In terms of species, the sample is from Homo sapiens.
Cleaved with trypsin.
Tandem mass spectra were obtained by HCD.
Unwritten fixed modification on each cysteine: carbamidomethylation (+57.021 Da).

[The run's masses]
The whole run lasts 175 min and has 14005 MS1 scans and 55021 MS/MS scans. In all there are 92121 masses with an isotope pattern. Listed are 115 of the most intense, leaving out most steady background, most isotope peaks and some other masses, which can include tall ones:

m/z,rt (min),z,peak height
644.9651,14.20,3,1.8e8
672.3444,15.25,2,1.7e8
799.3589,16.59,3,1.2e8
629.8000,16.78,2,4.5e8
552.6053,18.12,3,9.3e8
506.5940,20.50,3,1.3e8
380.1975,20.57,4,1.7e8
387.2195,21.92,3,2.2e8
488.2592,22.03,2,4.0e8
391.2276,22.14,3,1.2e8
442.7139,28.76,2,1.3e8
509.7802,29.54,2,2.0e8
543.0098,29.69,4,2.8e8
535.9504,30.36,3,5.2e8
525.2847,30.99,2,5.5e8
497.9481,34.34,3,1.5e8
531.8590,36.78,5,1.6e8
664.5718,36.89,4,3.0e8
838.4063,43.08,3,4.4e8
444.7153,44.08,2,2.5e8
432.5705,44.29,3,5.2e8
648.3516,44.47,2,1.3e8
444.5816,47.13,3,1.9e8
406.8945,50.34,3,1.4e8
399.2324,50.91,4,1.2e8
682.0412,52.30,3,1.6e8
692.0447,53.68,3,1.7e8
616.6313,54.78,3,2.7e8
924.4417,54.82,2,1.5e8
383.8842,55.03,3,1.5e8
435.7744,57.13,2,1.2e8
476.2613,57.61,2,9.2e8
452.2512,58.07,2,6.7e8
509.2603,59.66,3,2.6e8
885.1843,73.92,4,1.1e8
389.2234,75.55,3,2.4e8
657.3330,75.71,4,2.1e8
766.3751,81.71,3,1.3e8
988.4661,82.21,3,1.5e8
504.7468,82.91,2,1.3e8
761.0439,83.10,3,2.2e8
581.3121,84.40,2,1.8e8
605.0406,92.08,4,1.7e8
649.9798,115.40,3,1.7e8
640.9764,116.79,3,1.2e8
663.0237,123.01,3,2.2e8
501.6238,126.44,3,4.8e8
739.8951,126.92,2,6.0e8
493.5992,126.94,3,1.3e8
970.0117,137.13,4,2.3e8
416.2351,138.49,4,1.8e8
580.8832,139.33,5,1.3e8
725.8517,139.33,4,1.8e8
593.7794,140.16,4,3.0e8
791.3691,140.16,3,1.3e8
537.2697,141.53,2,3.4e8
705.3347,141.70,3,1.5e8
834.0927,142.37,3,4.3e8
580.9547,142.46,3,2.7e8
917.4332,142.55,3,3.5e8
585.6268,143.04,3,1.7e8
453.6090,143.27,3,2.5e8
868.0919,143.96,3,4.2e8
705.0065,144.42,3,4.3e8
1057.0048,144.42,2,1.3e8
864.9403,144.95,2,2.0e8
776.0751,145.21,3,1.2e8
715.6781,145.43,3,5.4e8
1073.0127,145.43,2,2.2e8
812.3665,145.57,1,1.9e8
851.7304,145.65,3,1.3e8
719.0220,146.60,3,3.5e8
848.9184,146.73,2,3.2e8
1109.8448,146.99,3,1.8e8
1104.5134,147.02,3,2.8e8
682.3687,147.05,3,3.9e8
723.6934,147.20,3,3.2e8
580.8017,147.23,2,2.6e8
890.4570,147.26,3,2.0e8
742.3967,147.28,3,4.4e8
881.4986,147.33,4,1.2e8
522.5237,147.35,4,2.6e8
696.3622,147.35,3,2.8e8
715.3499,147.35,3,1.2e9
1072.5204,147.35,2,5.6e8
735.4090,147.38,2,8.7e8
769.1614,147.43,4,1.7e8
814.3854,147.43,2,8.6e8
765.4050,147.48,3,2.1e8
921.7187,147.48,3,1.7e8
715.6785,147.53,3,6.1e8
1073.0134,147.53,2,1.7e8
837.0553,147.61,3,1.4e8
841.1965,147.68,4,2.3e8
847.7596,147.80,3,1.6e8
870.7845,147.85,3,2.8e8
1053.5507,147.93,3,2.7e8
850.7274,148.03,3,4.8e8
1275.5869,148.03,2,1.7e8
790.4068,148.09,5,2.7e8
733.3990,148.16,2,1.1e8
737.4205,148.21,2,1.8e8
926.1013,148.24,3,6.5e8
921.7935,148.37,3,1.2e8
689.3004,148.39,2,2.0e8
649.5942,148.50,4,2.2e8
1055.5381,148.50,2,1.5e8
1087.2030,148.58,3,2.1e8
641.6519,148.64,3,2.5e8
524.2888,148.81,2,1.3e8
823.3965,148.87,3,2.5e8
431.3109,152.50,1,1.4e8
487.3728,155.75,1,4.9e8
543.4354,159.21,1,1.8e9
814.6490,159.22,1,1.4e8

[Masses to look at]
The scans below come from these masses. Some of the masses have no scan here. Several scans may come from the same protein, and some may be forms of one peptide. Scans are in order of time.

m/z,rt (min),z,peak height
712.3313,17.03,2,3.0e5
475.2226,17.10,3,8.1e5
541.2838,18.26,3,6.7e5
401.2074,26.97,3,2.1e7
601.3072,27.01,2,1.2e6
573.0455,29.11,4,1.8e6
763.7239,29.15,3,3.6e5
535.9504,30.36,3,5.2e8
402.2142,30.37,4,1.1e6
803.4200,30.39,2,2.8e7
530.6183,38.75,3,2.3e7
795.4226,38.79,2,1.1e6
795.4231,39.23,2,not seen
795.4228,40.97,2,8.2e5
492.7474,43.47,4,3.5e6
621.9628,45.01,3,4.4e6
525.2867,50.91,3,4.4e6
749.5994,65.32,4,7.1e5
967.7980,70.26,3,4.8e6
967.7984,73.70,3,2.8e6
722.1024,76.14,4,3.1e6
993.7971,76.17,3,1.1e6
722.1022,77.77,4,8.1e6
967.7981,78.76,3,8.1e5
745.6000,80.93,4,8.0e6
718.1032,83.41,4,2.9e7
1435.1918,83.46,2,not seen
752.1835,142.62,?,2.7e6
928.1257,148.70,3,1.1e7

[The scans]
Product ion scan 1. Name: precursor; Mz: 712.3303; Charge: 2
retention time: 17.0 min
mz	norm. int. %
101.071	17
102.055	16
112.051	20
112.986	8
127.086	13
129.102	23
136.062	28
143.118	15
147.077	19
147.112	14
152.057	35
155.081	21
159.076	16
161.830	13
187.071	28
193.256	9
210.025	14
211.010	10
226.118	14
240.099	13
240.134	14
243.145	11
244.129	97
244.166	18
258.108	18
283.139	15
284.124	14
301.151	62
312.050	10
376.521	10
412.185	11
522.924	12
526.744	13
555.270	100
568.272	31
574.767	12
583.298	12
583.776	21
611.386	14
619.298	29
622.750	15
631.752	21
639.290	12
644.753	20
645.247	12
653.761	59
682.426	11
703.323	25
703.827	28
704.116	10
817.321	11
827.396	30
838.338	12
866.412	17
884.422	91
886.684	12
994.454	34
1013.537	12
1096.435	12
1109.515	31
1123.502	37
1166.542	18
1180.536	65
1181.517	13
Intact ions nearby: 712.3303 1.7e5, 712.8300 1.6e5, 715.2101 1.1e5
Matches:
* GEAGPQGPRGSEGPQ: firm, 99%
Protein: Collagen alpha-1(I) chain (COL1A1, P02452)
Ions assigned:
101.071	imm. Q
102.055	imm. E
127.086	internal GP-CO
147.077	y1
155.081	internal GP
159.076	a2
187.071	b2
226.118	y2-H2O
240.099	b3-H2O
244.129	y2
258.108	b3
283.139	y3-H2O
284.124	y3-NH3
301.151	y3
412.185	b5
555.270	y11++
574.767	y12-H2O++
583.776	y12++
619.298	y13++
639.290	b14++
703.323	precursor-H2O++
703.827	precursor-NH3++
827.396	y8
866.412	y9-H2O
884.422	y9
994.454	b11
1109.515	y11
1123.502	b12
1166.542	y12
1180.536	b13

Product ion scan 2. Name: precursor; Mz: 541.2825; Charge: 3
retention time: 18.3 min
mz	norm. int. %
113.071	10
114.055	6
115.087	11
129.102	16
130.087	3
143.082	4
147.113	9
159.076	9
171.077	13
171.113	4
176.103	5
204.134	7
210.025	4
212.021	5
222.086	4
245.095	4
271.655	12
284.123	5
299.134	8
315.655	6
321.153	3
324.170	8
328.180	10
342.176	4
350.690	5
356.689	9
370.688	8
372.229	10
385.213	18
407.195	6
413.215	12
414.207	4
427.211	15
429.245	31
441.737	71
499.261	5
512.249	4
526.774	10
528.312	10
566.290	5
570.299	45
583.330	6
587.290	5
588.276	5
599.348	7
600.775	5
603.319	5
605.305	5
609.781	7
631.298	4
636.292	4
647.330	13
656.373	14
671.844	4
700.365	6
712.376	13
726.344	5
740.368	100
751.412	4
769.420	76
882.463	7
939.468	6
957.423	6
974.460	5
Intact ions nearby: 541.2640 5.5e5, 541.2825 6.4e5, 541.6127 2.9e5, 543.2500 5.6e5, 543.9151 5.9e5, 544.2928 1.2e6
Matches:
* AGERGVP[Oxidation]GP[Oxidation]P[Oxidation]GAVGPAGK: good, 90%
Protein: Collagen alpha-1(I) chain (COL1A1, P02452)
Ions assigned:
129.102	y1-H2O
130.087	y1-NH3
143.082	internal P[Oxidation]G-CO
147.113	y1
171.077	internal P[Oxidation]G
171.113	internal AV
204.134	y2
284.123	internal P[Oxidation]GP[Oxidation]
342.176	b7++
370.688	b8++
385.213	y9++
414.207	b4
427.211	b9++
429.245	y5
441.737	y10++
512.249	b11++
526.774	y12++
528.312	y6
570.299	b6
599.348	y7
656.373	y8
712.376	a8
740.368	b8
769.420	y9
882.463	y10

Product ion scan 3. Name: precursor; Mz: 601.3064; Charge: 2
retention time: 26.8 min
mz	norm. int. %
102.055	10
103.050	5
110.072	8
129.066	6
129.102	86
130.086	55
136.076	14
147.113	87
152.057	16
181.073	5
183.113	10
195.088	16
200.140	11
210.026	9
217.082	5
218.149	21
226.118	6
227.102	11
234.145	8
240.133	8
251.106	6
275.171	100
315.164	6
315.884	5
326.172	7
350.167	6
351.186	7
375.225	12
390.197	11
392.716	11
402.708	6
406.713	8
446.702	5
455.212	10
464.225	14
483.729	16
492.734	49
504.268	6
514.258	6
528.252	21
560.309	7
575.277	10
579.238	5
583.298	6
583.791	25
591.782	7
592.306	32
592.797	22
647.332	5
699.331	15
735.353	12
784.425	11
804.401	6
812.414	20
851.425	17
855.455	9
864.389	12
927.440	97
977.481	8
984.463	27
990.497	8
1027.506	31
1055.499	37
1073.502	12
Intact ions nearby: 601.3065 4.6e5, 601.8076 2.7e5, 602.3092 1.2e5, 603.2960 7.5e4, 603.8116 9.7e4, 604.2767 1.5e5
Matches:
* GHRGFSGLDGAK: firm, 99%
Protein: Collagen alpha-1(I) chain (COL1A1, P02452)
Ions assigned:
110.072	imm. H
129.066	internal GA
129.102	y1-H2O
130.086	y1-NH3
147.113	y1
195.088	b2
200.140	y2-H2O
218.149	y2
275.171	y3
315.164	y7-H2O++
350.167	b7++
351.186	b3
390.197	y4
406.713	b8++
464.225	b9++
483.729	b10-H2O++
492.734	b10++
504.268	y10++
528.252	b11++
560.309	y6
592.306	precursor-H2O++
592.797	precursor-NH3++
647.332	y7
699.331	b7
784.425	a8
812.414	b8
851.425	y9
927.440	b9
984.463	b10
990.497	y10-NH3
1027.506	a11
1055.499	b11

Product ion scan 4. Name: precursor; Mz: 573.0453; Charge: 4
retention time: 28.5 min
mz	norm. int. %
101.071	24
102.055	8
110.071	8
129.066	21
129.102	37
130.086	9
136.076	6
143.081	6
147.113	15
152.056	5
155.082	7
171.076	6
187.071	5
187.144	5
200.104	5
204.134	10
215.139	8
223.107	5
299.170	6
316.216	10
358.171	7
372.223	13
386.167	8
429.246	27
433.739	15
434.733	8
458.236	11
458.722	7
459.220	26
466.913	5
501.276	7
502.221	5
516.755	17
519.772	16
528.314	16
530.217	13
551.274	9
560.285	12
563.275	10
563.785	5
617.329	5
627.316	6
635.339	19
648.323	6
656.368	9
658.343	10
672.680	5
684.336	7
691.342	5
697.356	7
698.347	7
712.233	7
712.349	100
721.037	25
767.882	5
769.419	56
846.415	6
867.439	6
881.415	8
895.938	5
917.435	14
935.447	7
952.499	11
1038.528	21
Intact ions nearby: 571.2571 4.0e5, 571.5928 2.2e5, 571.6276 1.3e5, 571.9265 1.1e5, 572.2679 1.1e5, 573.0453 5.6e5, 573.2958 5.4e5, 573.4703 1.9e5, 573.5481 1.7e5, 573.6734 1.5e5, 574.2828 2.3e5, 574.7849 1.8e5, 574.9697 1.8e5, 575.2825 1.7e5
Compared with scan 2, the neutral mass is about 667.33 Da heavier. The peaks in common include that scan's y1, y2, y5, y6, y8 and y9.
Matches:
* GAAGEP[Oxidation]GKAGERGVP[Oxidation]GPP[Oxidation]GAVGPAGK: fair, 65%
* another sequence or form: speculative, 35%
Protein: Collagen alpha-1(I) chain (COL1A1, P02452), if the peptide is right
Ions assigned:
101.071	a2
102.055	imm. E
129.066	b2
129.102	y1-H2O
130.086	y1-NH3
143.081	internal AA
147.113	y1
155.082	internal GP
171.076	internal P[Oxidation]G
187.071	internal GE
200.104	b3
204.134	y2
299.170	internal P[Oxidation]GK
358.171	a5
372.223	y4
386.167	b5
429.246	y5
433.739	y10++
528.314	y6
627.316	b14++
635.339	y21+++
656.368	y8
684.336	b8
697.356	y23+++
712.349	b16++
721.037	y24+++
769.419	y9
952.499	y21++

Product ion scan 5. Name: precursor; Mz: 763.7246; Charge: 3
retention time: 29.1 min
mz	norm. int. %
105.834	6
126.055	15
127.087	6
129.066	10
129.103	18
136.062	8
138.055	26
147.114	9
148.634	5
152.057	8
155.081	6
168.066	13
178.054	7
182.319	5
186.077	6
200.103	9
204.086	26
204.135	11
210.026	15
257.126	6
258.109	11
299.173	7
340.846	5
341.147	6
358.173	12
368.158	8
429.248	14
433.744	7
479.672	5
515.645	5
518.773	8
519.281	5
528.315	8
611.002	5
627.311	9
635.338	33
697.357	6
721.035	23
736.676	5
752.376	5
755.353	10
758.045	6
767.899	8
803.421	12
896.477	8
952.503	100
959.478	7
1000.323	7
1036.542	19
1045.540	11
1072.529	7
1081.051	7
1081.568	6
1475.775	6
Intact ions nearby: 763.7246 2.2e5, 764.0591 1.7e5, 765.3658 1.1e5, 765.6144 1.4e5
Relative to scan 2, the neutral mass is about 667.33 Da heavier. Shared peaks include scan 2's y1, y2, y5 and y6.
Matches:
* GAAGEP[Oxidation]GKAGERGVP[Oxidation]GPP[Oxidation]GAVGPAGK: fair, 70%
* another sequence or form: speculative, 30%
Protein: Collagen alpha-1(I) chain (COL1A1, P02452), if the peptide is right
Ions assigned:
127.087	internal GP-CO
129.066	b2
129.103	y1-H2O
147.114	y1
155.081	internal GP
200.103	b3
204.135	y2
257.126	b4
258.109	internal AGE
299.173	internal P[Oxidation]GK
368.158	b5-H2O
429.248	y5
433.744	y10++
518.773	y12++
528.315	y6
627.311	b14++
697.357	y23+++
721.035	y24+++
752.376	b17-NH3++
758.045	precursor-NH3+++
767.899	y17++
803.421	y18++
952.503	y21++
959.478	b22++
1036.542	y12
1045.540	y23++
1072.529	y24-NH3++
1081.051	y24++

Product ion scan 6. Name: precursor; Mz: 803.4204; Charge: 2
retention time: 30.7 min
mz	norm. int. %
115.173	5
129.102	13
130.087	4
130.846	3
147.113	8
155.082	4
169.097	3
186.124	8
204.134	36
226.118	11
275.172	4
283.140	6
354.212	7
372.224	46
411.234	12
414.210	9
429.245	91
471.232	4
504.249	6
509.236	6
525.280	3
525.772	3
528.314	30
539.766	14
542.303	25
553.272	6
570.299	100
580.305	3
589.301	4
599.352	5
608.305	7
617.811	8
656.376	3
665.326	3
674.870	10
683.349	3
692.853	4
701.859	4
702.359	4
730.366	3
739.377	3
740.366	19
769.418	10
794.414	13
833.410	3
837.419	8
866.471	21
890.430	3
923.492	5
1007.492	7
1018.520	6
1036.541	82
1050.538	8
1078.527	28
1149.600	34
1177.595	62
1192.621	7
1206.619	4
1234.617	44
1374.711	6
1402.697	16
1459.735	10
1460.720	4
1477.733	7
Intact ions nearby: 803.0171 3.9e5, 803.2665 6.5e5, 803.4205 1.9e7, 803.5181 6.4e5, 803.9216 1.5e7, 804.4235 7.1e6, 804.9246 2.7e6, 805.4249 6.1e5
Relative to scan 2, this peptide measures about 16.00 Da lighter. Recurring here: scan 2's b8, y1, y2, y5, y6, y7, y8 and y9. Moved by the same mass, divided by the ion's charge: scan 2's b11++ to 504.249, y10 to 866.471.
Matches:
* AGERGVP[Oxidation]GPP[Oxidation]GAVGPAGK: good, 90%
Protein: Collagen alpha-1(I) chain (COL1A1, P02452)
Ions assigned:
129.102	y1-H2O
130.087	y1-NH3
147.113	y1
155.082	internal GP
169.097	internal PA
186.124	y2-H2O
204.134	y2
226.118	internal GPA
275.172	y3
283.140	internal GPAG
354.212	y4-H2O
372.224	y4
414.210	b4
429.245	y5
471.232	b5
504.249	b11++
509.236	internal P[Oxidation]GPP[Oxidation]GA
528.314	y6
539.766	b12++
542.303	a6
553.272	b6-NH3
570.299	b6
589.301	b13++
599.352	y7
617.811	b14++
656.376	y8
674.870	y15++
683.349	b7
692.853	b16-H2O++
701.859	b16++
702.359	b16++ isotope
730.366	b17++
740.366	b8
769.418	y9
794.414	precursor-H2O++
837.419	b9
866.471	y10
923.492	y11
1007.492	b11
1036.541	y12
1050.538	a12
1078.527	b12
1149.600	a13
1177.595	b13
1192.621	y14
1206.619	a14
1234.617	b14
1374.711	a16
1402.697	b16
1459.735	b17

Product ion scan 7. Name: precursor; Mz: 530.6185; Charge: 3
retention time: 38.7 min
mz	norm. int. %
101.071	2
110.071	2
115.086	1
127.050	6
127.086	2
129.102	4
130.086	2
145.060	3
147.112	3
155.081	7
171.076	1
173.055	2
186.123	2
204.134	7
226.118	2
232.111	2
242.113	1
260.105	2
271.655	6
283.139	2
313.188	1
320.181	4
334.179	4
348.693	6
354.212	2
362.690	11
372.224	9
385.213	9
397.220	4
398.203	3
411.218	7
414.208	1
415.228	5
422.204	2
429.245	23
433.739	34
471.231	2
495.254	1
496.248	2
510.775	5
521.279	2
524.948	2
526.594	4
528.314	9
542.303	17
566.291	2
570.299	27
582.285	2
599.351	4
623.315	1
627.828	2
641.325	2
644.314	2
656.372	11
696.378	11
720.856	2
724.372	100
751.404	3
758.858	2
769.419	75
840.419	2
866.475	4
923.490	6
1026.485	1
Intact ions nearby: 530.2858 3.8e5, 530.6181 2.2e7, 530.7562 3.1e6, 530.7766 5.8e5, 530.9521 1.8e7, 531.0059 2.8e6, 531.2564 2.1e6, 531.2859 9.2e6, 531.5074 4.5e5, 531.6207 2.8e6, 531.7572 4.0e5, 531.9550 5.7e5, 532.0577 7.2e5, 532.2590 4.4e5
Compared with scan 6, this peptide measures about 15.99 Da lighter. The peaks in common include that scan's y4, y5, y6, y7, y8, y9, y10 and y11. Shifted by that mass, divided by the ion's charge: scan 6's b8 to 724.372, b11++ to 496.248.
Matches:
* AGERGVPGPP[Oxidation]GAVGPAGK: good, 90%
Protein: Collagen alpha-1(I) chain (COL1A1, P02452)
Ions assigned:
101.071	a2
127.086	internal PG-CO
129.102	y1-H2O
130.086	y1-NH3
147.112	y1
155.081	internal PG
171.076	internal P[Oxidation]G
186.123	y2-H2O
204.134	y2
226.118	internal GPA
242.113	internal P[Oxidation]GA
283.139	internal GPAG
334.179	b7++
354.212	y4-H2O
362.690	b8++
372.224	y4
385.213	y9++
398.203	internal P[Oxidation]GAVG
411.218	b9++
414.208	b4
422.204	internal PGPP[Oxidation]G
429.245	y5
433.739	y10++
471.231	b5
495.254	internal PP[Oxidation]GAVG
496.248	b11++
510.775	y12++
528.314	y6
542.303	a6
570.299	b6
599.351	y7
656.372	y8
696.378	a8
724.372	b8
769.419	y9
866.475	y10
923.490	y11

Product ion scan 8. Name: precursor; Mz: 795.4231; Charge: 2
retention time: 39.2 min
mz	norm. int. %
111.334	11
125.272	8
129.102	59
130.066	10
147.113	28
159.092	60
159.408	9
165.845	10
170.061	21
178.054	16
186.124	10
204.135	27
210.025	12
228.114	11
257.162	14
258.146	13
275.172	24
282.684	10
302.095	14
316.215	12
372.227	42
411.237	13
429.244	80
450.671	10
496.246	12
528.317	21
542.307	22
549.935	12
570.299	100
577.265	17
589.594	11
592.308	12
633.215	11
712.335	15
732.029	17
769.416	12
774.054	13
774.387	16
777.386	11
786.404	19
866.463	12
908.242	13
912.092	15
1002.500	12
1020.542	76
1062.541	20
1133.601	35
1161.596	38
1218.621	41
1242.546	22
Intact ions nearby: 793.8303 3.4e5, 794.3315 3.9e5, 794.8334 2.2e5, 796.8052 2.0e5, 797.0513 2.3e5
The same neutral mass as scan 7, in a different charge state and at about the same time. The peaks in common include scan 7's b11++, y1, y2, y4, y5, y6, y9 and y10.
Matches:
* AGERGVPGPP[Oxidation]GAVGPAGK: fair, 70%
* another sequence or form: speculative, 30%
Protein: Collagen alpha-1(I) chain (COL1A1, P02452), if the peptide is right
Ions assigned:
129.102	y1-H2O
147.113	y1
186.124	y2-H2O
204.135	y2
257.162	y3-H2O
258.146	y3-NH3
275.172	y3
372.227	y4
429.244	y5
496.246	b11++
528.317	y6
542.307	a6
570.299	b6
769.416	y9
786.404	precursor-H2O++
866.463	y10
1020.542	y12
1062.541	b12
1133.601	a13
1161.596	b13
1218.621	b14

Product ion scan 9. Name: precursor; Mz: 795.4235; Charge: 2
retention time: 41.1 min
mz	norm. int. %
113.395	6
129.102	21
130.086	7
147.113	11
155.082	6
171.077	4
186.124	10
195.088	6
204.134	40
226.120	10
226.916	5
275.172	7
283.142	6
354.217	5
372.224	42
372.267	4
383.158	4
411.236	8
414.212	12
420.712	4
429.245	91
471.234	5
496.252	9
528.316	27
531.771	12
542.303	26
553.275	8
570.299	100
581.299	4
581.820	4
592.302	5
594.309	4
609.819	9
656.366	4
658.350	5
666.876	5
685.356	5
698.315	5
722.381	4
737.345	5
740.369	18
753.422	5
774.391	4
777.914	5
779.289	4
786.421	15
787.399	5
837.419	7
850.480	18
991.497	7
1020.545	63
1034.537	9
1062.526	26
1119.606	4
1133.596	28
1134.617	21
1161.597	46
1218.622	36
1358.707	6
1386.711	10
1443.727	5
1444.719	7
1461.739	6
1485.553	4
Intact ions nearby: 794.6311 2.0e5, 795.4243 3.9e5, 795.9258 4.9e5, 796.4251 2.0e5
Same neutral mass as scan 7, in a different charge state, but 2 min later. A modification may sit on another residue here, which would move the fragments between the two sites. Recurring here: scan 7's b6, b11++, y1, y2, y4, y5, y6 and y8.
Matches:
* AGERGVP[Oxidation]GPPGAVGPAGK: fair, 75%
* another sequence or form: speculative, 25%
Protein: Collagen alpha-1(I) chain (COL1A1, P02452), if the peptide is right
Ions assigned:
129.102	y1-H2O
130.086	y1-NH3
147.113	y1
155.082	internal GP
171.077	internal P[Oxidation]G
186.124	y2-H2O
204.134	y2
226.120	internal PGA
275.172	y3
283.142	internal GPAG
372.224	y4
414.212	b4
429.245	y5
471.234	b5
496.252	b11++
528.316	y6
531.771	b12++
542.303	a6
553.275	b6-NH3
570.299	b6
581.299	b13++
609.819	b14++
656.366	y8
658.350	b15++
666.876	y15++
685.356	b16-NH3++
722.381	b17++
740.369	b8
753.422	y9
786.421	precursor-H2O++
837.419	b9
850.480	y10
991.497	b11
1020.545	y12
1034.537	a12
1062.526	b12
1119.606	y13
1161.597	b13
1218.622	b14
1386.711	b16
1443.727	b17
1444.719	b17 isotope

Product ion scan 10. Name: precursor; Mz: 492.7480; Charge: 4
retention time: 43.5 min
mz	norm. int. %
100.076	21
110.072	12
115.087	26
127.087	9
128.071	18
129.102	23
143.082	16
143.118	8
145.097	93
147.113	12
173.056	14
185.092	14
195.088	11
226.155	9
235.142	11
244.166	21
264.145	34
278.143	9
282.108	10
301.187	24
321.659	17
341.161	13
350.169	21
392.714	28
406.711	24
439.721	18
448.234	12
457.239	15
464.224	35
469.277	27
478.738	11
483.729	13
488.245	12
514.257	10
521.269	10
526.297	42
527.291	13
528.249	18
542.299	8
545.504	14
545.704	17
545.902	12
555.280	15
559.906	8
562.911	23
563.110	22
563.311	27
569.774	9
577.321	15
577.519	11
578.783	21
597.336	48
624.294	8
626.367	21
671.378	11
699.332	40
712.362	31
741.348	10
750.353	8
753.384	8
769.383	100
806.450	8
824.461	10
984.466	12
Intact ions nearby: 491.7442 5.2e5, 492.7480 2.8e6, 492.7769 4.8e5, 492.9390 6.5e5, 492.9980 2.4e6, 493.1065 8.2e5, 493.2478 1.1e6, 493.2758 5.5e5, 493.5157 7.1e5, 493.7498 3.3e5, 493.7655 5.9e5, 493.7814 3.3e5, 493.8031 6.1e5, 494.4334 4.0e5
Matches: unidentified

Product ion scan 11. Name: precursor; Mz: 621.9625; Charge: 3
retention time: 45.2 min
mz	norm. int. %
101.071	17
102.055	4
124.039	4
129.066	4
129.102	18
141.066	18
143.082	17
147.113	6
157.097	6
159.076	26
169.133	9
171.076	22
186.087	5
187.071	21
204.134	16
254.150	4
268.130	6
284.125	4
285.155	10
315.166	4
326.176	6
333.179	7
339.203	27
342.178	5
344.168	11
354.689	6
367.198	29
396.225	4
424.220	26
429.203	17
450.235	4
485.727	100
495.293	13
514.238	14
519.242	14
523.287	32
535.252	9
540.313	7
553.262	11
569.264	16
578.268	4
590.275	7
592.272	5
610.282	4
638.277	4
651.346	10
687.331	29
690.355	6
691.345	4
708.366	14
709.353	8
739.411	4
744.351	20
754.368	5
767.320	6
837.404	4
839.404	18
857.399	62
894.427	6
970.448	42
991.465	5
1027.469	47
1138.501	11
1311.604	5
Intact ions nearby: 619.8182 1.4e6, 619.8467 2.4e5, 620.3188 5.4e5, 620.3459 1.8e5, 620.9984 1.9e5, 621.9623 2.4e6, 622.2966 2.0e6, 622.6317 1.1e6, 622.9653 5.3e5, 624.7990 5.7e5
Matches:
* GEP[Oxidation]GPVGVQGP[Oxidation]P[Oxidation]GPAGEEGK: tentative, 60%
* GEPGP[Oxidation]VGVQGP[Oxidation]P[Oxidation]GPAGEEGK: speculative, 5%
* another sequence or form: speculative, 35%
The site of the modification is ambiguous.
Protein: Collagen alpha-1(I) chain (COL1A1, P02452), if the peptide is right
Ions assigned for the first candidate:
101.071	imm. Q
102.055	imm. E
129.066	internal AG
129.102	y1-H2O
143.082	internal P[Oxidation]G-CO
147.113	y1
157.097	internal VG
159.076	a2
171.076	internal P[Oxidation]G
186.087	internal QG
187.071	b2
204.134	y2
254.150	internal GPV
268.130	internal P[Oxidation]GP
284.125	internal GP[Oxidation]P[Oxidation]
285.155	internal GVQ
315.166	y3-H2O
333.179	y3
342.178	internal GVQG
344.168	y7++
367.198	internal P[Oxidation]GPV
424.220	internal P[Oxidation]GPVG
429.203	y9++
485.727	y10++
514.238	y11++
519.242	y5
523.287	internal P[Oxidation]GPVGV
535.252	b6-H2O
553.262	b6
569.264	y12-H2O++
578.268	y12++
590.275	y6
592.272	b7-H2O
610.282	b7
687.331	y7
691.345	b8-H2O
709.353	b8
744.351	y8
754.368	y16++
837.404	b9
839.404	y18++
857.399	y9
894.427	b10
970.448	y10
1027.469	y11
1138.501	y12-NH3

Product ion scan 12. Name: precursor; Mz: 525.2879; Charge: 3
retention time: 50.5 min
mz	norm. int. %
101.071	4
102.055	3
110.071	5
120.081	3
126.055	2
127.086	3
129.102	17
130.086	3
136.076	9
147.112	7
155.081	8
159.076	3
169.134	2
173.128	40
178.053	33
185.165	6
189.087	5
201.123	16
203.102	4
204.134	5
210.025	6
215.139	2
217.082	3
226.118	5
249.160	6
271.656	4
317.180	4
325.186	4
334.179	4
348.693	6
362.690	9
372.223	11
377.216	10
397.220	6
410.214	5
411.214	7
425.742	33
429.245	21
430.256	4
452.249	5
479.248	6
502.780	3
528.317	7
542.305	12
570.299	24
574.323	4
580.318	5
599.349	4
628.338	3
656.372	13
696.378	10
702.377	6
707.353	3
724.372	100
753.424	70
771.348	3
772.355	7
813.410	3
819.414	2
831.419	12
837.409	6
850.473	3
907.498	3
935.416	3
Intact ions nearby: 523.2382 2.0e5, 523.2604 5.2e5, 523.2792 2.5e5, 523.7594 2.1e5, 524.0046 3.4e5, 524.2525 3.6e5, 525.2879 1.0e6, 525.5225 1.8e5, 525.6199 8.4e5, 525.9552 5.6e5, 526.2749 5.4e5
Relative to scan 7, the neutral mass is about 15.99 Da lighter. The peaks in common include that scan's b9++, y1, y2, y4, y5, y6, y7 and y8. Moved by the same mass, divided by the ion's charge: that scan's y9 to 753.424, y9++ to 377.216, y10 to 850.473, y10++ to 425.742, y11 to 907.498.
Matches:
* AGERGVPGPPGAVGPAGK: firm, 99%
Protein: Collagen alpha-1(I) chain (COL1A1, P02452)
Ions assigned:
101.071	a2
102.055	imm. E
127.086	internal PG-CO
129.102	y1-H2O
130.086	y1-NH3
147.112	y1
155.081	internal PG
204.134	y2
226.118	internal PGA
325.186	internal PGAV
334.179	b7++
362.690	b8++
372.223	y4
377.216	y9++
411.214	b9++
425.742	y10++
429.245	y5
479.248	b11-H2O++
502.780	y12++
528.317	y6
542.305	a6
570.299	b6
599.349	y7
656.372	y8
696.378	a8
707.353	b8-NH3
724.372	b8
753.424	y9
850.473	y10
907.498	y11

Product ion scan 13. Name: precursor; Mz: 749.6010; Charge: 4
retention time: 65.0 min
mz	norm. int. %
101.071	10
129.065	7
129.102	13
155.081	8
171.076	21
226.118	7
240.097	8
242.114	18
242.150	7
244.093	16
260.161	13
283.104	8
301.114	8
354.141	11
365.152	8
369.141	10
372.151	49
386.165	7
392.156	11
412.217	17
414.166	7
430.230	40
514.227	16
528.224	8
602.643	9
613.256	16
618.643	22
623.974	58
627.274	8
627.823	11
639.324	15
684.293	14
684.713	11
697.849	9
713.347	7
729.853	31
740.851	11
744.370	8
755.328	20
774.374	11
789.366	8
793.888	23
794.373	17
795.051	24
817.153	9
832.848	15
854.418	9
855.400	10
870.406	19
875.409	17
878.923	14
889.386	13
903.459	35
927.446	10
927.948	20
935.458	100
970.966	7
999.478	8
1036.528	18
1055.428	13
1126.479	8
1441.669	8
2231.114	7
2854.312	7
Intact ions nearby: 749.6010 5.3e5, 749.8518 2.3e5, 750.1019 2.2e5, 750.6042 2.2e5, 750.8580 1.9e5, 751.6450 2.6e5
Matches:
* GDAGAP[Oxidation]GAP[Oxidation]GSQGAP[Oxidation]GLQGM[Oxidation]P[Oxidation]GERGAAGLP[Oxidation]GP[Oxidation]K: tentative, 40%
* another sequence or form: tentative, 60%
Protein: Collagen alpha-1(I) chain (COL1A1, P02452), if the peptide is right
Ions assigned:
101.071	imm. Q
129.065	internal AG
129.102	y1-H2O
171.076	internal P[Oxidation]G
242.114	internal GAP[Oxidation]
242.150	y2-H2O
244.093	b3
260.161	y2
283.104	b4-H2O
301.114	b4
354.141	b5-H2O
372.151	b5
386.165	internal P[Oxidation]GSQ
412.217	y4-H2O
430.230	y4
514.227	internal P[Oxidation]GSQGA
613.256	b8
623.974	y19+++
627.823	y13++
697.849	y15-CH4SO++
729.853	y15++
793.888	y16++
795.051	y25+++
875.409	y28+++
878.923	y18++
903.459	y19-CH4SO++
935.458	y19++
970.966	y20++
999.478	y21++
1055.428	b13
1126.479	b14
1441.669	y15-NH3

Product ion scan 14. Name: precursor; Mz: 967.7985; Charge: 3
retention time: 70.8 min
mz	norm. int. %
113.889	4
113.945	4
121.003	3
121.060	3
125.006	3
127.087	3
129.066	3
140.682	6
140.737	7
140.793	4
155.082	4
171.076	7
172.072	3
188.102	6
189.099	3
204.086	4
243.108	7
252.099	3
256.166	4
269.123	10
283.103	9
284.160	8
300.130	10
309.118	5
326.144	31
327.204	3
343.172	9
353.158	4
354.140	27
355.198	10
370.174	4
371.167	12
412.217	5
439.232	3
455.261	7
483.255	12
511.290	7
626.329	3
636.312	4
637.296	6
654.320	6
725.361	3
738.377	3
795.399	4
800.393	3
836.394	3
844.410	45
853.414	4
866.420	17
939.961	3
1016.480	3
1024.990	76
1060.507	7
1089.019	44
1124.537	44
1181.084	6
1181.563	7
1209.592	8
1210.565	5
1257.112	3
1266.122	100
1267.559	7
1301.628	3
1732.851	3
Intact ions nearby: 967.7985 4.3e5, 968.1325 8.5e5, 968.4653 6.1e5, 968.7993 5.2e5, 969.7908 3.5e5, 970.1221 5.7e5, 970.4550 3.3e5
Matches:
* GANGAP[Oxidation]GIAGAP[Oxidation]GFP[Oxidation]GARGP[Oxidation]SGPQGP[Oxidation]GGPP[Oxidation]GPK: speculative, 15%
* GANGAP[Oxidation]GIAGAP[Oxidation]GFP[Oxidation]GARGPSGP[Oxidation]QGP[Oxidation]GGPP[Oxidation]GPK: speculative, 15%
* another sequence or form: fair, 70%
The site of the modification is ambiguous.
Protein: Collagen alpha-1(I) chain (COL1A1, P02452), if the peptide is right
Ions assigned for the first candidate:
127.087	internal GP-CO
129.066	b2
155.082	internal GP
171.076	internal P[Oxidation]G
172.072	internal NG
243.108	b3
283.103	b4-NH3
284.160	y3-NH3
300.130	b4
343.172	a5
353.158	b5-H2O
354.140	b5-NH3
355.198	internal AP[Oxidation]GI
370.174	internal SGPQ
371.167	b5
412.217	internal P[Oxidation]GIAG
483.255	internal P[Oxidation]GIAGA
511.290	y5
626.329	a8
636.312	b8-H2O
637.296	b8-NH3
654.320	b8
725.361	b9
738.377	y8
795.399	y9
836.394	b11-NH3
853.414	b11
866.420	y19++
939.961	y20++
1016.480	y22-NH3++
1024.990	y22++
1060.507	y23++
1089.019	y24++
1124.537	y25++
1181.084	y26++
1209.592	y27++
1257.112	y28-H2O++
1266.122	y28++
1301.628	y29++

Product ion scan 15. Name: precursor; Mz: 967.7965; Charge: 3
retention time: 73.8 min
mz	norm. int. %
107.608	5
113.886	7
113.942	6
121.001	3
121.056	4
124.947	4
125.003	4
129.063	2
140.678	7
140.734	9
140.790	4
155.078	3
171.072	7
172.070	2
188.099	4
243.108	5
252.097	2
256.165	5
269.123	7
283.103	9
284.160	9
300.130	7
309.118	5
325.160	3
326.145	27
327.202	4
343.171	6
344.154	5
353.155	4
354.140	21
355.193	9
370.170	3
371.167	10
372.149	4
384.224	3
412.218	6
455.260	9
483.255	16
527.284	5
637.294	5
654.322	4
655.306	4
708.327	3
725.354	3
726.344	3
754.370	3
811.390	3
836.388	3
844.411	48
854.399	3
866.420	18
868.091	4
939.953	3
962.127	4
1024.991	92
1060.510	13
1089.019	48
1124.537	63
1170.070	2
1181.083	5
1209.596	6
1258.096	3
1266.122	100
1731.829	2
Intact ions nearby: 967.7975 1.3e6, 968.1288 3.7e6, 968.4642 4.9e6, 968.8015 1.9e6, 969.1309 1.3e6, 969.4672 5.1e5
Matches:
* GANGAP[Oxidation]GIAGAP[Oxidation]GFP[Oxidation]GARGPSGPQGP[Oxidation]GGPP[Oxidation]GP[Oxidation]K: speculative, 25%
* GANGAP[Oxidation]GIAGAP[Oxidation]GFP[Oxidation]GARGPSGPQGP[Oxidation]GGP[Oxidation]P[Oxidation]GPK: speculative, 5%
* another sequence or form: fair, 70%
The site of the modification is ambiguous.
Protein: Collagen alpha-1(I) chain (COL1A1, P02452), if the peptide is right
Ions assigned for the first candidate:
172.070	internal NG
243.108	b3
283.103	b4-NH3
284.160	internal P[Oxidation]GI
300.130	b4
343.171	a5
353.155	b5-H2O
354.140	b5-NH3
370.170	internal SGPQ
371.167	b5
412.218	y4-H2O
483.255	internal P[Oxidation]GIAGA
527.284	y5
637.294	b8-NH3
654.322	b8
708.327	b9-NH3
725.354	b9
754.370	y8
811.390	y9
836.388	b11-NH3
866.420	y19++
939.953	y20++
962.127	precursor-NH3+++
1024.991	y22++
1060.510	y23++
1089.019	y24++
1124.537	y25++
1181.083	y26++
1209.596	y27++
1266.122	y28++
1731.829	y19

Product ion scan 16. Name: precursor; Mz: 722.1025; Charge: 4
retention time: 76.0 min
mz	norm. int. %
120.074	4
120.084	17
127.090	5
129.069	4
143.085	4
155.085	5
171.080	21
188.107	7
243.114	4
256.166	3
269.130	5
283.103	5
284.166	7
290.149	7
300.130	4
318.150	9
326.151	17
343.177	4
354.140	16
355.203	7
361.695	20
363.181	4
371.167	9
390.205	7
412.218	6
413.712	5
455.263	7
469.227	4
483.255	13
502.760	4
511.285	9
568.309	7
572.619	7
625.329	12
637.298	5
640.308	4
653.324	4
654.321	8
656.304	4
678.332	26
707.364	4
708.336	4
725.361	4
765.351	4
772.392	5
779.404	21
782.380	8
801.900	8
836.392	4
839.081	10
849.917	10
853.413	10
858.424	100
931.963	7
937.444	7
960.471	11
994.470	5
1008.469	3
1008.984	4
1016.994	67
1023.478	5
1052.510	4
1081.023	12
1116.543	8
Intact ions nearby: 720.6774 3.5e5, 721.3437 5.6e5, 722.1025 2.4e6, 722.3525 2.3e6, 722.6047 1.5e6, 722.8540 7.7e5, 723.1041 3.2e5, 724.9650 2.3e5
Matches:
* GANGAP[Oxidation]GIAGAP[Oxidation]GFP[Oxidation]GARGP[Oxidation]SGPQGPGGPP[Oxidation]GPK: tentative, 50%
* GANGAP[Oxidation]GIAGAP[Oxidation]GFP[Oxidation]GARGPSGP[Oxidation]QGPGGPP[Oxidation]GPK: speculative, 10%
* another sequence or form: tentative, 40%
The site of the modification is ambiguous.
Protein: Collagen alpha-1(I) chain (COL1A1, P02452), if the peptide is right
Ions assigned for the first candidate:
283.103	b4-NH3
300.130	b4
354.140	b5-NH3
361.695	y8++
371.167	b5
390.205	y9++
412.218	internal P[Oxidation]GIAG
483.255	internal P[Oxidation]GIAGA
502.760	y11++
511.285	y5
568.309	y6
572.619	y19+++
625.329	y7
637.298	b8-NH3
654.321	b8
678.332	y22+++
708.336	b9-NH3
725.361	b9
765.351	b10-NH3
779.404	y9
782.380	b10
801.900	y18++
836.392	b11-NH3
839.081	y28+++
849.917	y19-NH3++
853.413	b11
858.424	y19++
931.963	y20++
960.471	y21++
1016.994	y22++
1023.478	b13
1052.510	y23++
1081.023	y24++
1116.543	y25++

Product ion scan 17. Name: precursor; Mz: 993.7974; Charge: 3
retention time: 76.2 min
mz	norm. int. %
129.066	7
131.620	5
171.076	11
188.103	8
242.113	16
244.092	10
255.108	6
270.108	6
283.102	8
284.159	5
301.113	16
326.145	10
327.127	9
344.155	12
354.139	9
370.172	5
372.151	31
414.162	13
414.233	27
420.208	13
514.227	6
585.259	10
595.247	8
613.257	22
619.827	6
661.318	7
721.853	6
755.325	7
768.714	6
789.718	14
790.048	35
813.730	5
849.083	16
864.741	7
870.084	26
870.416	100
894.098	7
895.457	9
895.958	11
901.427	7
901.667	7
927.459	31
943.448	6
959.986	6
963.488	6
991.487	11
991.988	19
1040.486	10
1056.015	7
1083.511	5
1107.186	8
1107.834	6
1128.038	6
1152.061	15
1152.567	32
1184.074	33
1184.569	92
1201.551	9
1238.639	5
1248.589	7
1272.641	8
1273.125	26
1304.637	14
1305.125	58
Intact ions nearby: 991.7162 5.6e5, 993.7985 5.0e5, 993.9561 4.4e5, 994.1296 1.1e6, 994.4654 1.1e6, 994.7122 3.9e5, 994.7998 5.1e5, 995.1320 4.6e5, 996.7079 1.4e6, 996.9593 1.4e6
Matches:
* GDAGAP[Oxidation]GAP[Oxidation]GSQGAP[Oxidation]GLQGM[Oxidation]P[Oxidation]GERGAAGLP[Oxidation]GPK: speculative, 35%
* another sequence or form: fair, 65%
Protein: Collagen alpha-1(I) chain (COL1A1, P02452), if the peptide is right
Ions assigned:
242.113	internal GAP[Oxidation]
244.092	b3
283.102	b4-H2O
284.159	y3-NH3
301.113	b4
344.155	a5
354.139	b5-H2O
370.172	internal QGAP[Oxidation]
372.151	b5
414.233	y4
514.227	internal P[Oxidation]GSQGA
585.259	a8
595.247	b8-H2O
613.257	b8
619.827	y13++
721.853	y15++
895.457	y19-CH4SO++
895.958	y19-CH4SO++ isotope
927.459	y19++
991.487	y21++
991.988	y21++ isotope
1152.061	y25-CH4SO++
1152.567	y25-CH4SO++ isotope
1184.074	y25++
1184.569	y25++ isotope
1238.639	y13

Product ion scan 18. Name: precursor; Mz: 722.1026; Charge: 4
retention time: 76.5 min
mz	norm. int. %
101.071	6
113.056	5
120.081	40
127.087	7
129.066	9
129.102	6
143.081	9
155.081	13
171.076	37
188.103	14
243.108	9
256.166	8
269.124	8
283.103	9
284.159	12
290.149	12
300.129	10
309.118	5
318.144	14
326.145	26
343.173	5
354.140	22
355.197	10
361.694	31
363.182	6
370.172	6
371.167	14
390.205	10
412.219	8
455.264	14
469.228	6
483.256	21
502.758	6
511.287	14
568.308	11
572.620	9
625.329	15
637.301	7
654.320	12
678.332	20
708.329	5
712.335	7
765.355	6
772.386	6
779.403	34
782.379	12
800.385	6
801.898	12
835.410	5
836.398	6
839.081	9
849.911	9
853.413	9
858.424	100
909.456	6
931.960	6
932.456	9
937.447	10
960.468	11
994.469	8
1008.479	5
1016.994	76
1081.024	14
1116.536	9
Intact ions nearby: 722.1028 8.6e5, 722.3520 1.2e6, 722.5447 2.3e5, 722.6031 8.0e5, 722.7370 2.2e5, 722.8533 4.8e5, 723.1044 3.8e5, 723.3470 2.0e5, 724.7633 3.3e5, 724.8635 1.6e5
Matches:
* GANGAP[Oxidation]GIAGAP[Oxidation]GFP[Oxidation]GARGP[Oxidation]SGPQGPGGPP[Oxidation]GPK: tentative, 50%
* GANGAP[Oxidation]GIAGAP[Oxidation]GFP[Oxidation]GARGPSGP[Oxidation]QGPGGPP[Oxidation]GPK: speculative, 10%
* another sequence or form: tentative, 40%
The site of the modification is ambiguous.
Protein: Collagen alpha-1(I) chain (COL1A1, P02452), if the peptide is right
Ions assigned for the first candidate:
101.071	a2
120.081	imm. F
127.087	internal GP-CO
129.066	b2
129.102	y1-H2O
143.081	internal P[Oxidation]G-CO
155.081	internal GP
171.076	internal P[Oxidation]G
243.108	b3
269.124	internal GPGG
283.103	b4-NH3
284.159	y3-NH3
300.129	b4
318.144	internal P[Oxidation]GF
343.173	a5
354.140	b5-NH3
355.197	internal AP[Oxidation]GI
361.694	y8++
370.172	internal SGPQ
371.167	b5
390.205	y9++
412.219	internal P[Oxidation]GIAG
483.256	internal P[Oxidation]GIAGA
502.758	y11++
511.287	y5
568.308	y6
572.620	y19+++
625.329	y7
654.320	b8
678.332	y22+++
708.329	b9-NH3
765.355	b10-NH3
779.403	y9
782.379	b10
801.898	y18++
835.410	b11-H2O
839.081	y28+++
849.911	y19-NH3++
853.413	b11
858.424	y19++
931.960	y20++
932.456	y20++ isotope
960.468	y21++
1008.479	y22-NH3++
1016.994	y22++
1081.024	y24++
1116.536	y25++

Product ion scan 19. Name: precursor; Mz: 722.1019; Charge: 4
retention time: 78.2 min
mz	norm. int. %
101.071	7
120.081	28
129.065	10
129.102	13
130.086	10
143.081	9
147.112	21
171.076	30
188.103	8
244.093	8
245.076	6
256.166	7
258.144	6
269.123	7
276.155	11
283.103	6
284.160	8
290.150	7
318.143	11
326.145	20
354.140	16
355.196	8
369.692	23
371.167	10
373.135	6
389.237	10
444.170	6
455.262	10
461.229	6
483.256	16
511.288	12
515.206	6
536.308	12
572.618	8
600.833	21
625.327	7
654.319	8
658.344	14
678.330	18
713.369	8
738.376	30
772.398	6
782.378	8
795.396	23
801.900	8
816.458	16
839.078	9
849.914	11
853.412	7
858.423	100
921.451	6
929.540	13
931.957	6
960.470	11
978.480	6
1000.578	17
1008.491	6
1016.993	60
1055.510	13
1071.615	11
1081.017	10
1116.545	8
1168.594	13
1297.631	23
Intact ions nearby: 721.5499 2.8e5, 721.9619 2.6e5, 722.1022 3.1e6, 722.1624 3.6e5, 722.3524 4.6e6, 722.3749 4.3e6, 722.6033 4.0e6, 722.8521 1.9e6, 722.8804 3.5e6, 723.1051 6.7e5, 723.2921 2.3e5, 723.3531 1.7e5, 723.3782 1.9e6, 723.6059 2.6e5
Matches:
* GANGAP[Oxidation]GIAGAP[Oxidation]GFP[Oxidation]GARGPSGPQGP[Oxidation]GGPP[Oxidation]GPK: speculative, 35%
* another sequence or form: fair, 65%
Protein: Collagen alpha-1(I) chain (COL1A1, P02452), if the peptide is right
Ions assigned:
101.071	a2
120.081	imm. F
129.065	b2
129.102	y1-H2O
130.086	y1-NH3
143.081	internal P[Oxidation]G-CO
147.112	y1
171.076	internal P[Oxidation]G
283.103	b4-NH3
284.160	y3-NH3
318.143	internal P[Oxidation]GF
354.140	b5-NH3
355.196	internal AP[Oxidation]GI
369.692	y8++
371.167	b5
483.256	internal P[Oxidation]GIAGA
511.288	y5
572.618	y19+++
625.327	y7
654.319	b8
678.330	y22+++
738.376	y8
782.378	b10
795.396	y9
801.900	y18++
839.078	y28+++
849.914	y19-NH3++
853.412	b11
858.423	y19++
931.957	y20++
960.470	y21++
1016.993	y22++
1081.017	y24++
1116.545	y25++

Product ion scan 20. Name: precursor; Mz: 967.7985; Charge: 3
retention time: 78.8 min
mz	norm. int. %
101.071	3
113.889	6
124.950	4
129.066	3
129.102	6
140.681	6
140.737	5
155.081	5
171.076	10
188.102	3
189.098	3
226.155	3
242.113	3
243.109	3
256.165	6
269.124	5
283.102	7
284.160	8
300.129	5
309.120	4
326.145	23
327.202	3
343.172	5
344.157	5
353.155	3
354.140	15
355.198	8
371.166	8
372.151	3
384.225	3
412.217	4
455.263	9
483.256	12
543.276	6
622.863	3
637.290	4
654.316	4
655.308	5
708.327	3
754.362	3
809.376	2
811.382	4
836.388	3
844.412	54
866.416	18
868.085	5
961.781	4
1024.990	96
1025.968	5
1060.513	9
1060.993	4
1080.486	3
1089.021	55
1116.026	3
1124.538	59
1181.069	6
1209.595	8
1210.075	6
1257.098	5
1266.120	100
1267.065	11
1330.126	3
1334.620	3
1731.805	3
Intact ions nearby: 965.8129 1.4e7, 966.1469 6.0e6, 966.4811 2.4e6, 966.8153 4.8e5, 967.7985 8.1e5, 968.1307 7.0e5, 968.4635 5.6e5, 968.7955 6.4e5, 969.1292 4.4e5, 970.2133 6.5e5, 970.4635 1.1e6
Matches:
* GANGAP[Oxidation]GIAGAP[Oxidation]GFP[Oxidation]GARGPSGPQGPGGP[Oxidation]P[Oxidation]GP[Oxidation]K: speculative, 20%
* GANGAP[Oxidation]GIAGAP[Oxidation]GFP[Oxidation]GARGPSGPQGP[Oxidation]GGP[Oxidation]P[Oxidation]GPK: speculative, 15%
* GANGAP[Oxidation]GIAGAP[Oxidation]GFP[Oxidation]GARGPSGPQGP[Oxidation]GGPP[Oxidation]GP[Oxidation]K: speculative, 5%
* another sequence or form: tentative, 60%
The site of the modification is ambiguous.
Protein: Collagen alpha-1(I) chain (COL1A1, P02452), if the peptide is right
Ions assigned for the first candidate:
101.071	a2
129.066	b2
129.102	y1-H2O
155.081	internal GP
171.076	internal P[Oxidation]G
242.113	internal GAP[Oxidation]
243.109	b3
269.124	internal GPGG
283.102	b4-NH3
284.160	internal P[Oxidation]GI
300.129	b4
343.172	a5
353.155	b5-H2O
354.140	b5-NH3
355.198	internal AP[Oxidation]GI
371.166	b5
412.217	y4-H2O
483.256	internal P[Oxidation]GIAGA
543.276	y5
637.290	b8-NH3
654.316	b8
708.327	b9-NH3
754.362	y8
811.382	y9
836.388	b11-NH3
866.416	y19++
961.781	precursor-H2O+++
1024.990	y22++
1060.513	y23++
1089.021	y24++
1116.026	y25-NH3++
1124.538	y25++
1181.069	y26++
1209.595	y27++
1257.098	y28-H2O++
1266.120	y28++
1330.126	y30++
1334.620	y15

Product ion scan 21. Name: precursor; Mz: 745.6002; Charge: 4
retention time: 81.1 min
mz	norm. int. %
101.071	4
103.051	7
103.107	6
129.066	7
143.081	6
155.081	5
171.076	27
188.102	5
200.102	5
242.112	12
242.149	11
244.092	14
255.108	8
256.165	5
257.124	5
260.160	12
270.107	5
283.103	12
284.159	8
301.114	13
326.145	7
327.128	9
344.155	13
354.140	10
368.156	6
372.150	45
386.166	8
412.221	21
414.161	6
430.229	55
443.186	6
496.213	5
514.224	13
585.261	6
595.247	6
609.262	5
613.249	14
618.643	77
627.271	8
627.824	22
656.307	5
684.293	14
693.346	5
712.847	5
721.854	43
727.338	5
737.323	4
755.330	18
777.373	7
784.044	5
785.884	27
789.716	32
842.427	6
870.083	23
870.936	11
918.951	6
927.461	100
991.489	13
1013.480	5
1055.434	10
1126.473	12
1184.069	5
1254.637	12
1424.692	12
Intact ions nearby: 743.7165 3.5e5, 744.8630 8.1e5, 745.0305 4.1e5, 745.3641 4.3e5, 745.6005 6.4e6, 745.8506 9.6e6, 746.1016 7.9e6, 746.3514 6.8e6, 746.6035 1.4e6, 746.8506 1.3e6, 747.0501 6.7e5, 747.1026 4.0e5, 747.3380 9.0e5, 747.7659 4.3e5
Matches:
* GDAGAP[Oxidation]GAP[Oxidation]GSQGAP[Oxidation]GLQGMP[Oxidation]GERGAAGLP[Oxidation]GP[Oxidation]K: tentative, 40%
* another sequence or form: tentative, 60%
Protein: Collagen alpha-1(I) chain (COL1A1, P02452), if the peptide is right
Ions assigned:
101.071	imm. Q
129.066	internal AG
143.081	internal AA
171.076	internal P[Oxidation]G
200.102	internal AGA
242.112	internal GAP[Oxidation]
242.149	y2-H2O
244.092	b3
257.124	internal QGA
260.160	y2
283.103	b4-H2O
284.159	internal P[Oxidation]GL
301.114	b4
344.155	a5
354.140	b5-H2O
372.150	b5
386.166	internal P[Oxidation]GSQ
412.221	y4-H2O
430.229	y4
443.186	internal P[Oxidation]GSQG
514.224	internal P[Oxidation]GSQGA
595.247	b8-H2O
618.643	y19+++
627.824	y13++
693.346	y14++
712.847	y15-H2O++
721.854	y15++
777.373	y16-NH3++
785.884	y16++
789.716	y25+++
842.427	y17++
870.083	y28+++
870.936	y18++
918.951	y19-NH3++
927.461	y19++
991.489	y21++
1055.434	b13
1126.473	b14
1184.069	y25++
1254.637	y13
1424.692	y15-H2O

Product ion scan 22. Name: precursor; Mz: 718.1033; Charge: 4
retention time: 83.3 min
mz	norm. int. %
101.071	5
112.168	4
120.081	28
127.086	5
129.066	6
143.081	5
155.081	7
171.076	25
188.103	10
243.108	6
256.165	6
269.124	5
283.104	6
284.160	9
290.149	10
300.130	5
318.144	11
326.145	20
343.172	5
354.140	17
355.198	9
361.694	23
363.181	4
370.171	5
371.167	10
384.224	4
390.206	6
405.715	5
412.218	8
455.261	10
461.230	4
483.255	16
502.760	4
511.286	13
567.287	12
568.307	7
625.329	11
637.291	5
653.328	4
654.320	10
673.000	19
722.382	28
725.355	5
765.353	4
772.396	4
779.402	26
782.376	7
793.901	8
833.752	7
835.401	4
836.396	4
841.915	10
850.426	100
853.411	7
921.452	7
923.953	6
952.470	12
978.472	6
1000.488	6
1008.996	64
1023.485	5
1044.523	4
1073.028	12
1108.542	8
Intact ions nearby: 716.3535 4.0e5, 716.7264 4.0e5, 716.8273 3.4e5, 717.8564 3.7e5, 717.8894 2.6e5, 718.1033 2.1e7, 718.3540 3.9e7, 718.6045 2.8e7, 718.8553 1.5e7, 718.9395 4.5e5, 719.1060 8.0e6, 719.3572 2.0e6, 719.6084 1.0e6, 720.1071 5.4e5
Matches:
* GANGAP[Oxidation]GIAGAP[Oxidation]GFP[Oxidation]GARGPSGPQGPGGPP[Oxidation]GPK: fair, 65%
* another sequence or form: speculative, 35%
Protein: Collagen alpha-1(I) chain (COL1A1, P02452), if the peptide is right
Ions assigned:
101.071	a2
120.081	imm. F
127.086	internal GP-CO
129.066	b2
143.081	internal P[Oxidation]G-CO
155.081	internal GP
171.076	internal P[Oxidation]G
243.108	b3
269.124	internal GPGG
283.104	b4-NH3
284.160	y3-NH3
300.130	b4
318.144	internal P[Oxidation]GF
343.172	a5
354.140	b5-NH3
355.198	internal AP[Oxidation]GI
361.694	y8++
370.171	internal SGPQ
371.167	b5
390.206	y9++
412.218	internal P[Oxidation]GIAG
483.255	internal P[Oxidation]GIAGA
502.760	y11++
511.286	y5
567.287	y19+++
568.307	y6
625.329	y7
637.291	b8-NH3
654.320	b8
673.000	y22+++
722.382	y8
725.355	b9
765.353	b10-NH3
779.402	y9
782.376	b10
793.901	y18++
833.752	y28+++
835.401	b11-H2O
841.915	y19-NH3++
850.426	y19++
853.411	b11
923.953	y20++
952.470	y21++
1000.488	y22-NH3++
1008.996	y22++
1023.485	b13
1044.523	y23++
1073.028	y24++
1108.542	y25++

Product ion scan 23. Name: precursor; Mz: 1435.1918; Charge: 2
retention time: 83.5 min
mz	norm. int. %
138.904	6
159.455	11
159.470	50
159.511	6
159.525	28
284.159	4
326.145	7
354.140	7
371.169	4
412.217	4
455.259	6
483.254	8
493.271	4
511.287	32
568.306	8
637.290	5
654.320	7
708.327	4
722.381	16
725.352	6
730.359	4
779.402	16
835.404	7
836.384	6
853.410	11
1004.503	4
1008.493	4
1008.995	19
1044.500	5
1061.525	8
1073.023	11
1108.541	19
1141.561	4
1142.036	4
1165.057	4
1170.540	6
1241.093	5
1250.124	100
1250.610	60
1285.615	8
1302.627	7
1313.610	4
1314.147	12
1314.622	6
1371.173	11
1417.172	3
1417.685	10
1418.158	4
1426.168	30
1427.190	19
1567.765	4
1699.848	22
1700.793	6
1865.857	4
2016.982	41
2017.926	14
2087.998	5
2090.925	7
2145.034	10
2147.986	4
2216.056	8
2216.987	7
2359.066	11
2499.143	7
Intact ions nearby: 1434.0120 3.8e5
Matches:
* GANGAP[Oxidation]GIAGAP[Oxidation]GFP[Oxidation]GARGPSGPQGPGGPP[Oxidation]GPK: speculative, 35%
* another sequence or form: fair, 65%
Protein: Collagen alpha-1(I) chain (COL1A1, P02452), if the peptide is right
Ions assigned:
284.159	y3-NH3
354.140	b5-NH3
371.169	b5
412.217	internal P[Oxidation]GIAG
483.254	internal P[Oxidation]GIAGA
511.287	y5
568.306	y6
637.290	b8-NH3
654.320	b8
708.327	b9-NH3
722.381	y8
725.352	b9
779.402	y9
835.404	b11-H2O
836.384	b11-NH3
853.410	b11
1004.503	y11
1008.995	y22++
1044.500	y23++
1061.525	y12
1073.023	y24++
1108.541	y25++
1170.540	b14
1241.093	y28-H2O++
1250.124	y28++
1285.615	y15-NH3
1302.627	y15
1313.610	b31++
1314.147	y30++
1371.173	y31++
1567.765	b18
1699.848	y19
1865.857	b22
2016.982	y22
2087.998	y23
2145.034	y24
2147.986	b25
2216.056	y25

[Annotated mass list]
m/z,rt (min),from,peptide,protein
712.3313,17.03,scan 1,GEAGPQGPRGSEGPQ,COL1A1
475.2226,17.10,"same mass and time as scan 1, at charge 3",GEAGPQGPRGSEGPQ,COL1A1
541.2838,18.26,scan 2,AGERGVP[Oxidation]GP[Oxidation]P[Oxidation]GAVGPAGK,COL1A1
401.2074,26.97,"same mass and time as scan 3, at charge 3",GHRGFSGLDGAK,COL1A1
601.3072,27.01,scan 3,GHRGFSGLDGAK,COL1A1
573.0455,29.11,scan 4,GAAGEP[Oxidation]GKAGERGVP[Oxidation]GPP[Oxidation]GAVGPAGK (uncertain),"COL1A1, if the peptide is right"
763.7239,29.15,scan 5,GAAGEP[Oxidation]GKAGERGVP[Oxidation]GPP[Oxidation]GAVGPAGK (uncertain),"COL1A1, if the peptide is right"
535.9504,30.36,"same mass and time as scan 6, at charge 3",AGERGVP[Oxidation]GPP[Oxidation]GAVGPAGK,COL1A1
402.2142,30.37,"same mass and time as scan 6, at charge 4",AGERGVP[Oxidation]GPP[Oxidation]GAVGPAGK,COL1A1
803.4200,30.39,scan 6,AGERGVP[Oxidation]GPP[Oxidation]GAVGPAGK,COL1A1
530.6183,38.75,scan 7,AGERGVPGPP[Oxidation]GAVGPAGK,COL1A1
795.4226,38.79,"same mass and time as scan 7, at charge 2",AGERGVPGPP[Oxidation]GAVGPAGK,COL1A1
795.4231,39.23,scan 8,AGERGVPGPP[Oxidation]GAVGPAGK (uncertain),"COL1A1, if the peptide is right"
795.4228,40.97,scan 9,AGERGVP[Oxidation]GPPGAVGPAGK (uncertain),"COL1A1, if the peptide is right"
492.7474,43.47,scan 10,not assigned,-
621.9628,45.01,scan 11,GEP[Oxidation]GPVGVQGP[Oxidation]P[Oxidation]GPAGEEGK (uncertain),"COL1A1, if the peptide is right"
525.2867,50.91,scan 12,AGERGVPGPPGAVGPAGK,COL1A1
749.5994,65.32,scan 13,GDAGAP[Oxidation]GAP[Oxidation]GSQGAP[Oxidation]GLQGM[Oxidation]P[Oxidation]GERGAAGLP[Oxidation]GP[Oxidation]K (only a guess),"COL1A1, if the peptide is right"
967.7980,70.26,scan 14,GANGAP[Oxidation]GIAGAP[Oxidation]GFP[Oxidation]GARGP[Oxidation]SGPQGP[Oxidation]GGPP[Oxidation]GPK (only a guess),"COL1A1, if the peptide is right"
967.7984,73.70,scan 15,GANGAP[Oxidation]GIAGAP[Oxidation]GFP[Oxidation]GARGPSGPQGP[Oxidation]GGPP[Oxidation]GP[Oxidation]K (only a guess),"COL1A1, if the peptide is right"
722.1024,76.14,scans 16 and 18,GANGAP[Oxidation]GIAGAP[Oxidation]GFP[Oxidation]GARGP[Oxidation]SGPQGPGGPP[Oxidation]GPK (uncertain),"COL1A1, if the peptide is right"
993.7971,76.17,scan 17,GDAGAP[Oxidation]GAP[Oxidation]GSQGAP[Oxidation]GLQGM[Oxidation]P[Oxidation]GERGAAGLP[Oxidation]GPK (only a guess),"COL1A1, if the peptide is right"
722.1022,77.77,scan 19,GANGAP[Oxidation]GIAGAP[Oxidation]GFP[Oxidation]GARGPSGPQGP[Oxidation]GGPP[Oxidation]GPK (only a guess),"COL1A1, if the peptide is right"
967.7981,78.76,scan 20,GANGAP[Oxidation]GIAGAP[Oxidation]GFP[Oxidation]GARGPSGPQGPGGP[Oxidation]P[Oxidation]GP[Oxidation]K (only a guess),"COL1A1, if the peptide is right"
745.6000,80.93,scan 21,GDAGAP[Oxidation]GAP[Oxidation]GSQGAP[Oxidation]GLQGMP[Oxidation]GERGAAGLP[Oxidation]GP[Oxidation]K (only a guess),"COL1A1, if the peptide is right"
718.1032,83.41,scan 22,GANGAP[Oxidation]GIAGAP[Oxidation]GFP[Oxidation]GARGPSGPQGPGGPP[Oxidation]GPK (uncertain),"COL1A1, if the peptide is right"
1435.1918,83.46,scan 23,GANGAP[Oxidation]GIAGAP[Oxidation]GFP[Oxidation]GARGPSGPQGPGGPP[Oxidation]GPK (only a guess),"COL1A1, if the peptide is right"
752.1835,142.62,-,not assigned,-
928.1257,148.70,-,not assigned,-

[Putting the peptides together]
- Scans 1, 2, 3, 6, 7 and 12: 3 peptides of Collagen alpha-1(I) chain (COL1A1, P02452). These scans cover residues 266-277, 353-367 and 595-612 of its 1464 residues. Scans 4, 5, 8, 9, 11, 13, 14, 15, 16, 17, 18, 19, 20, 21, 22 and 23 may belong here too.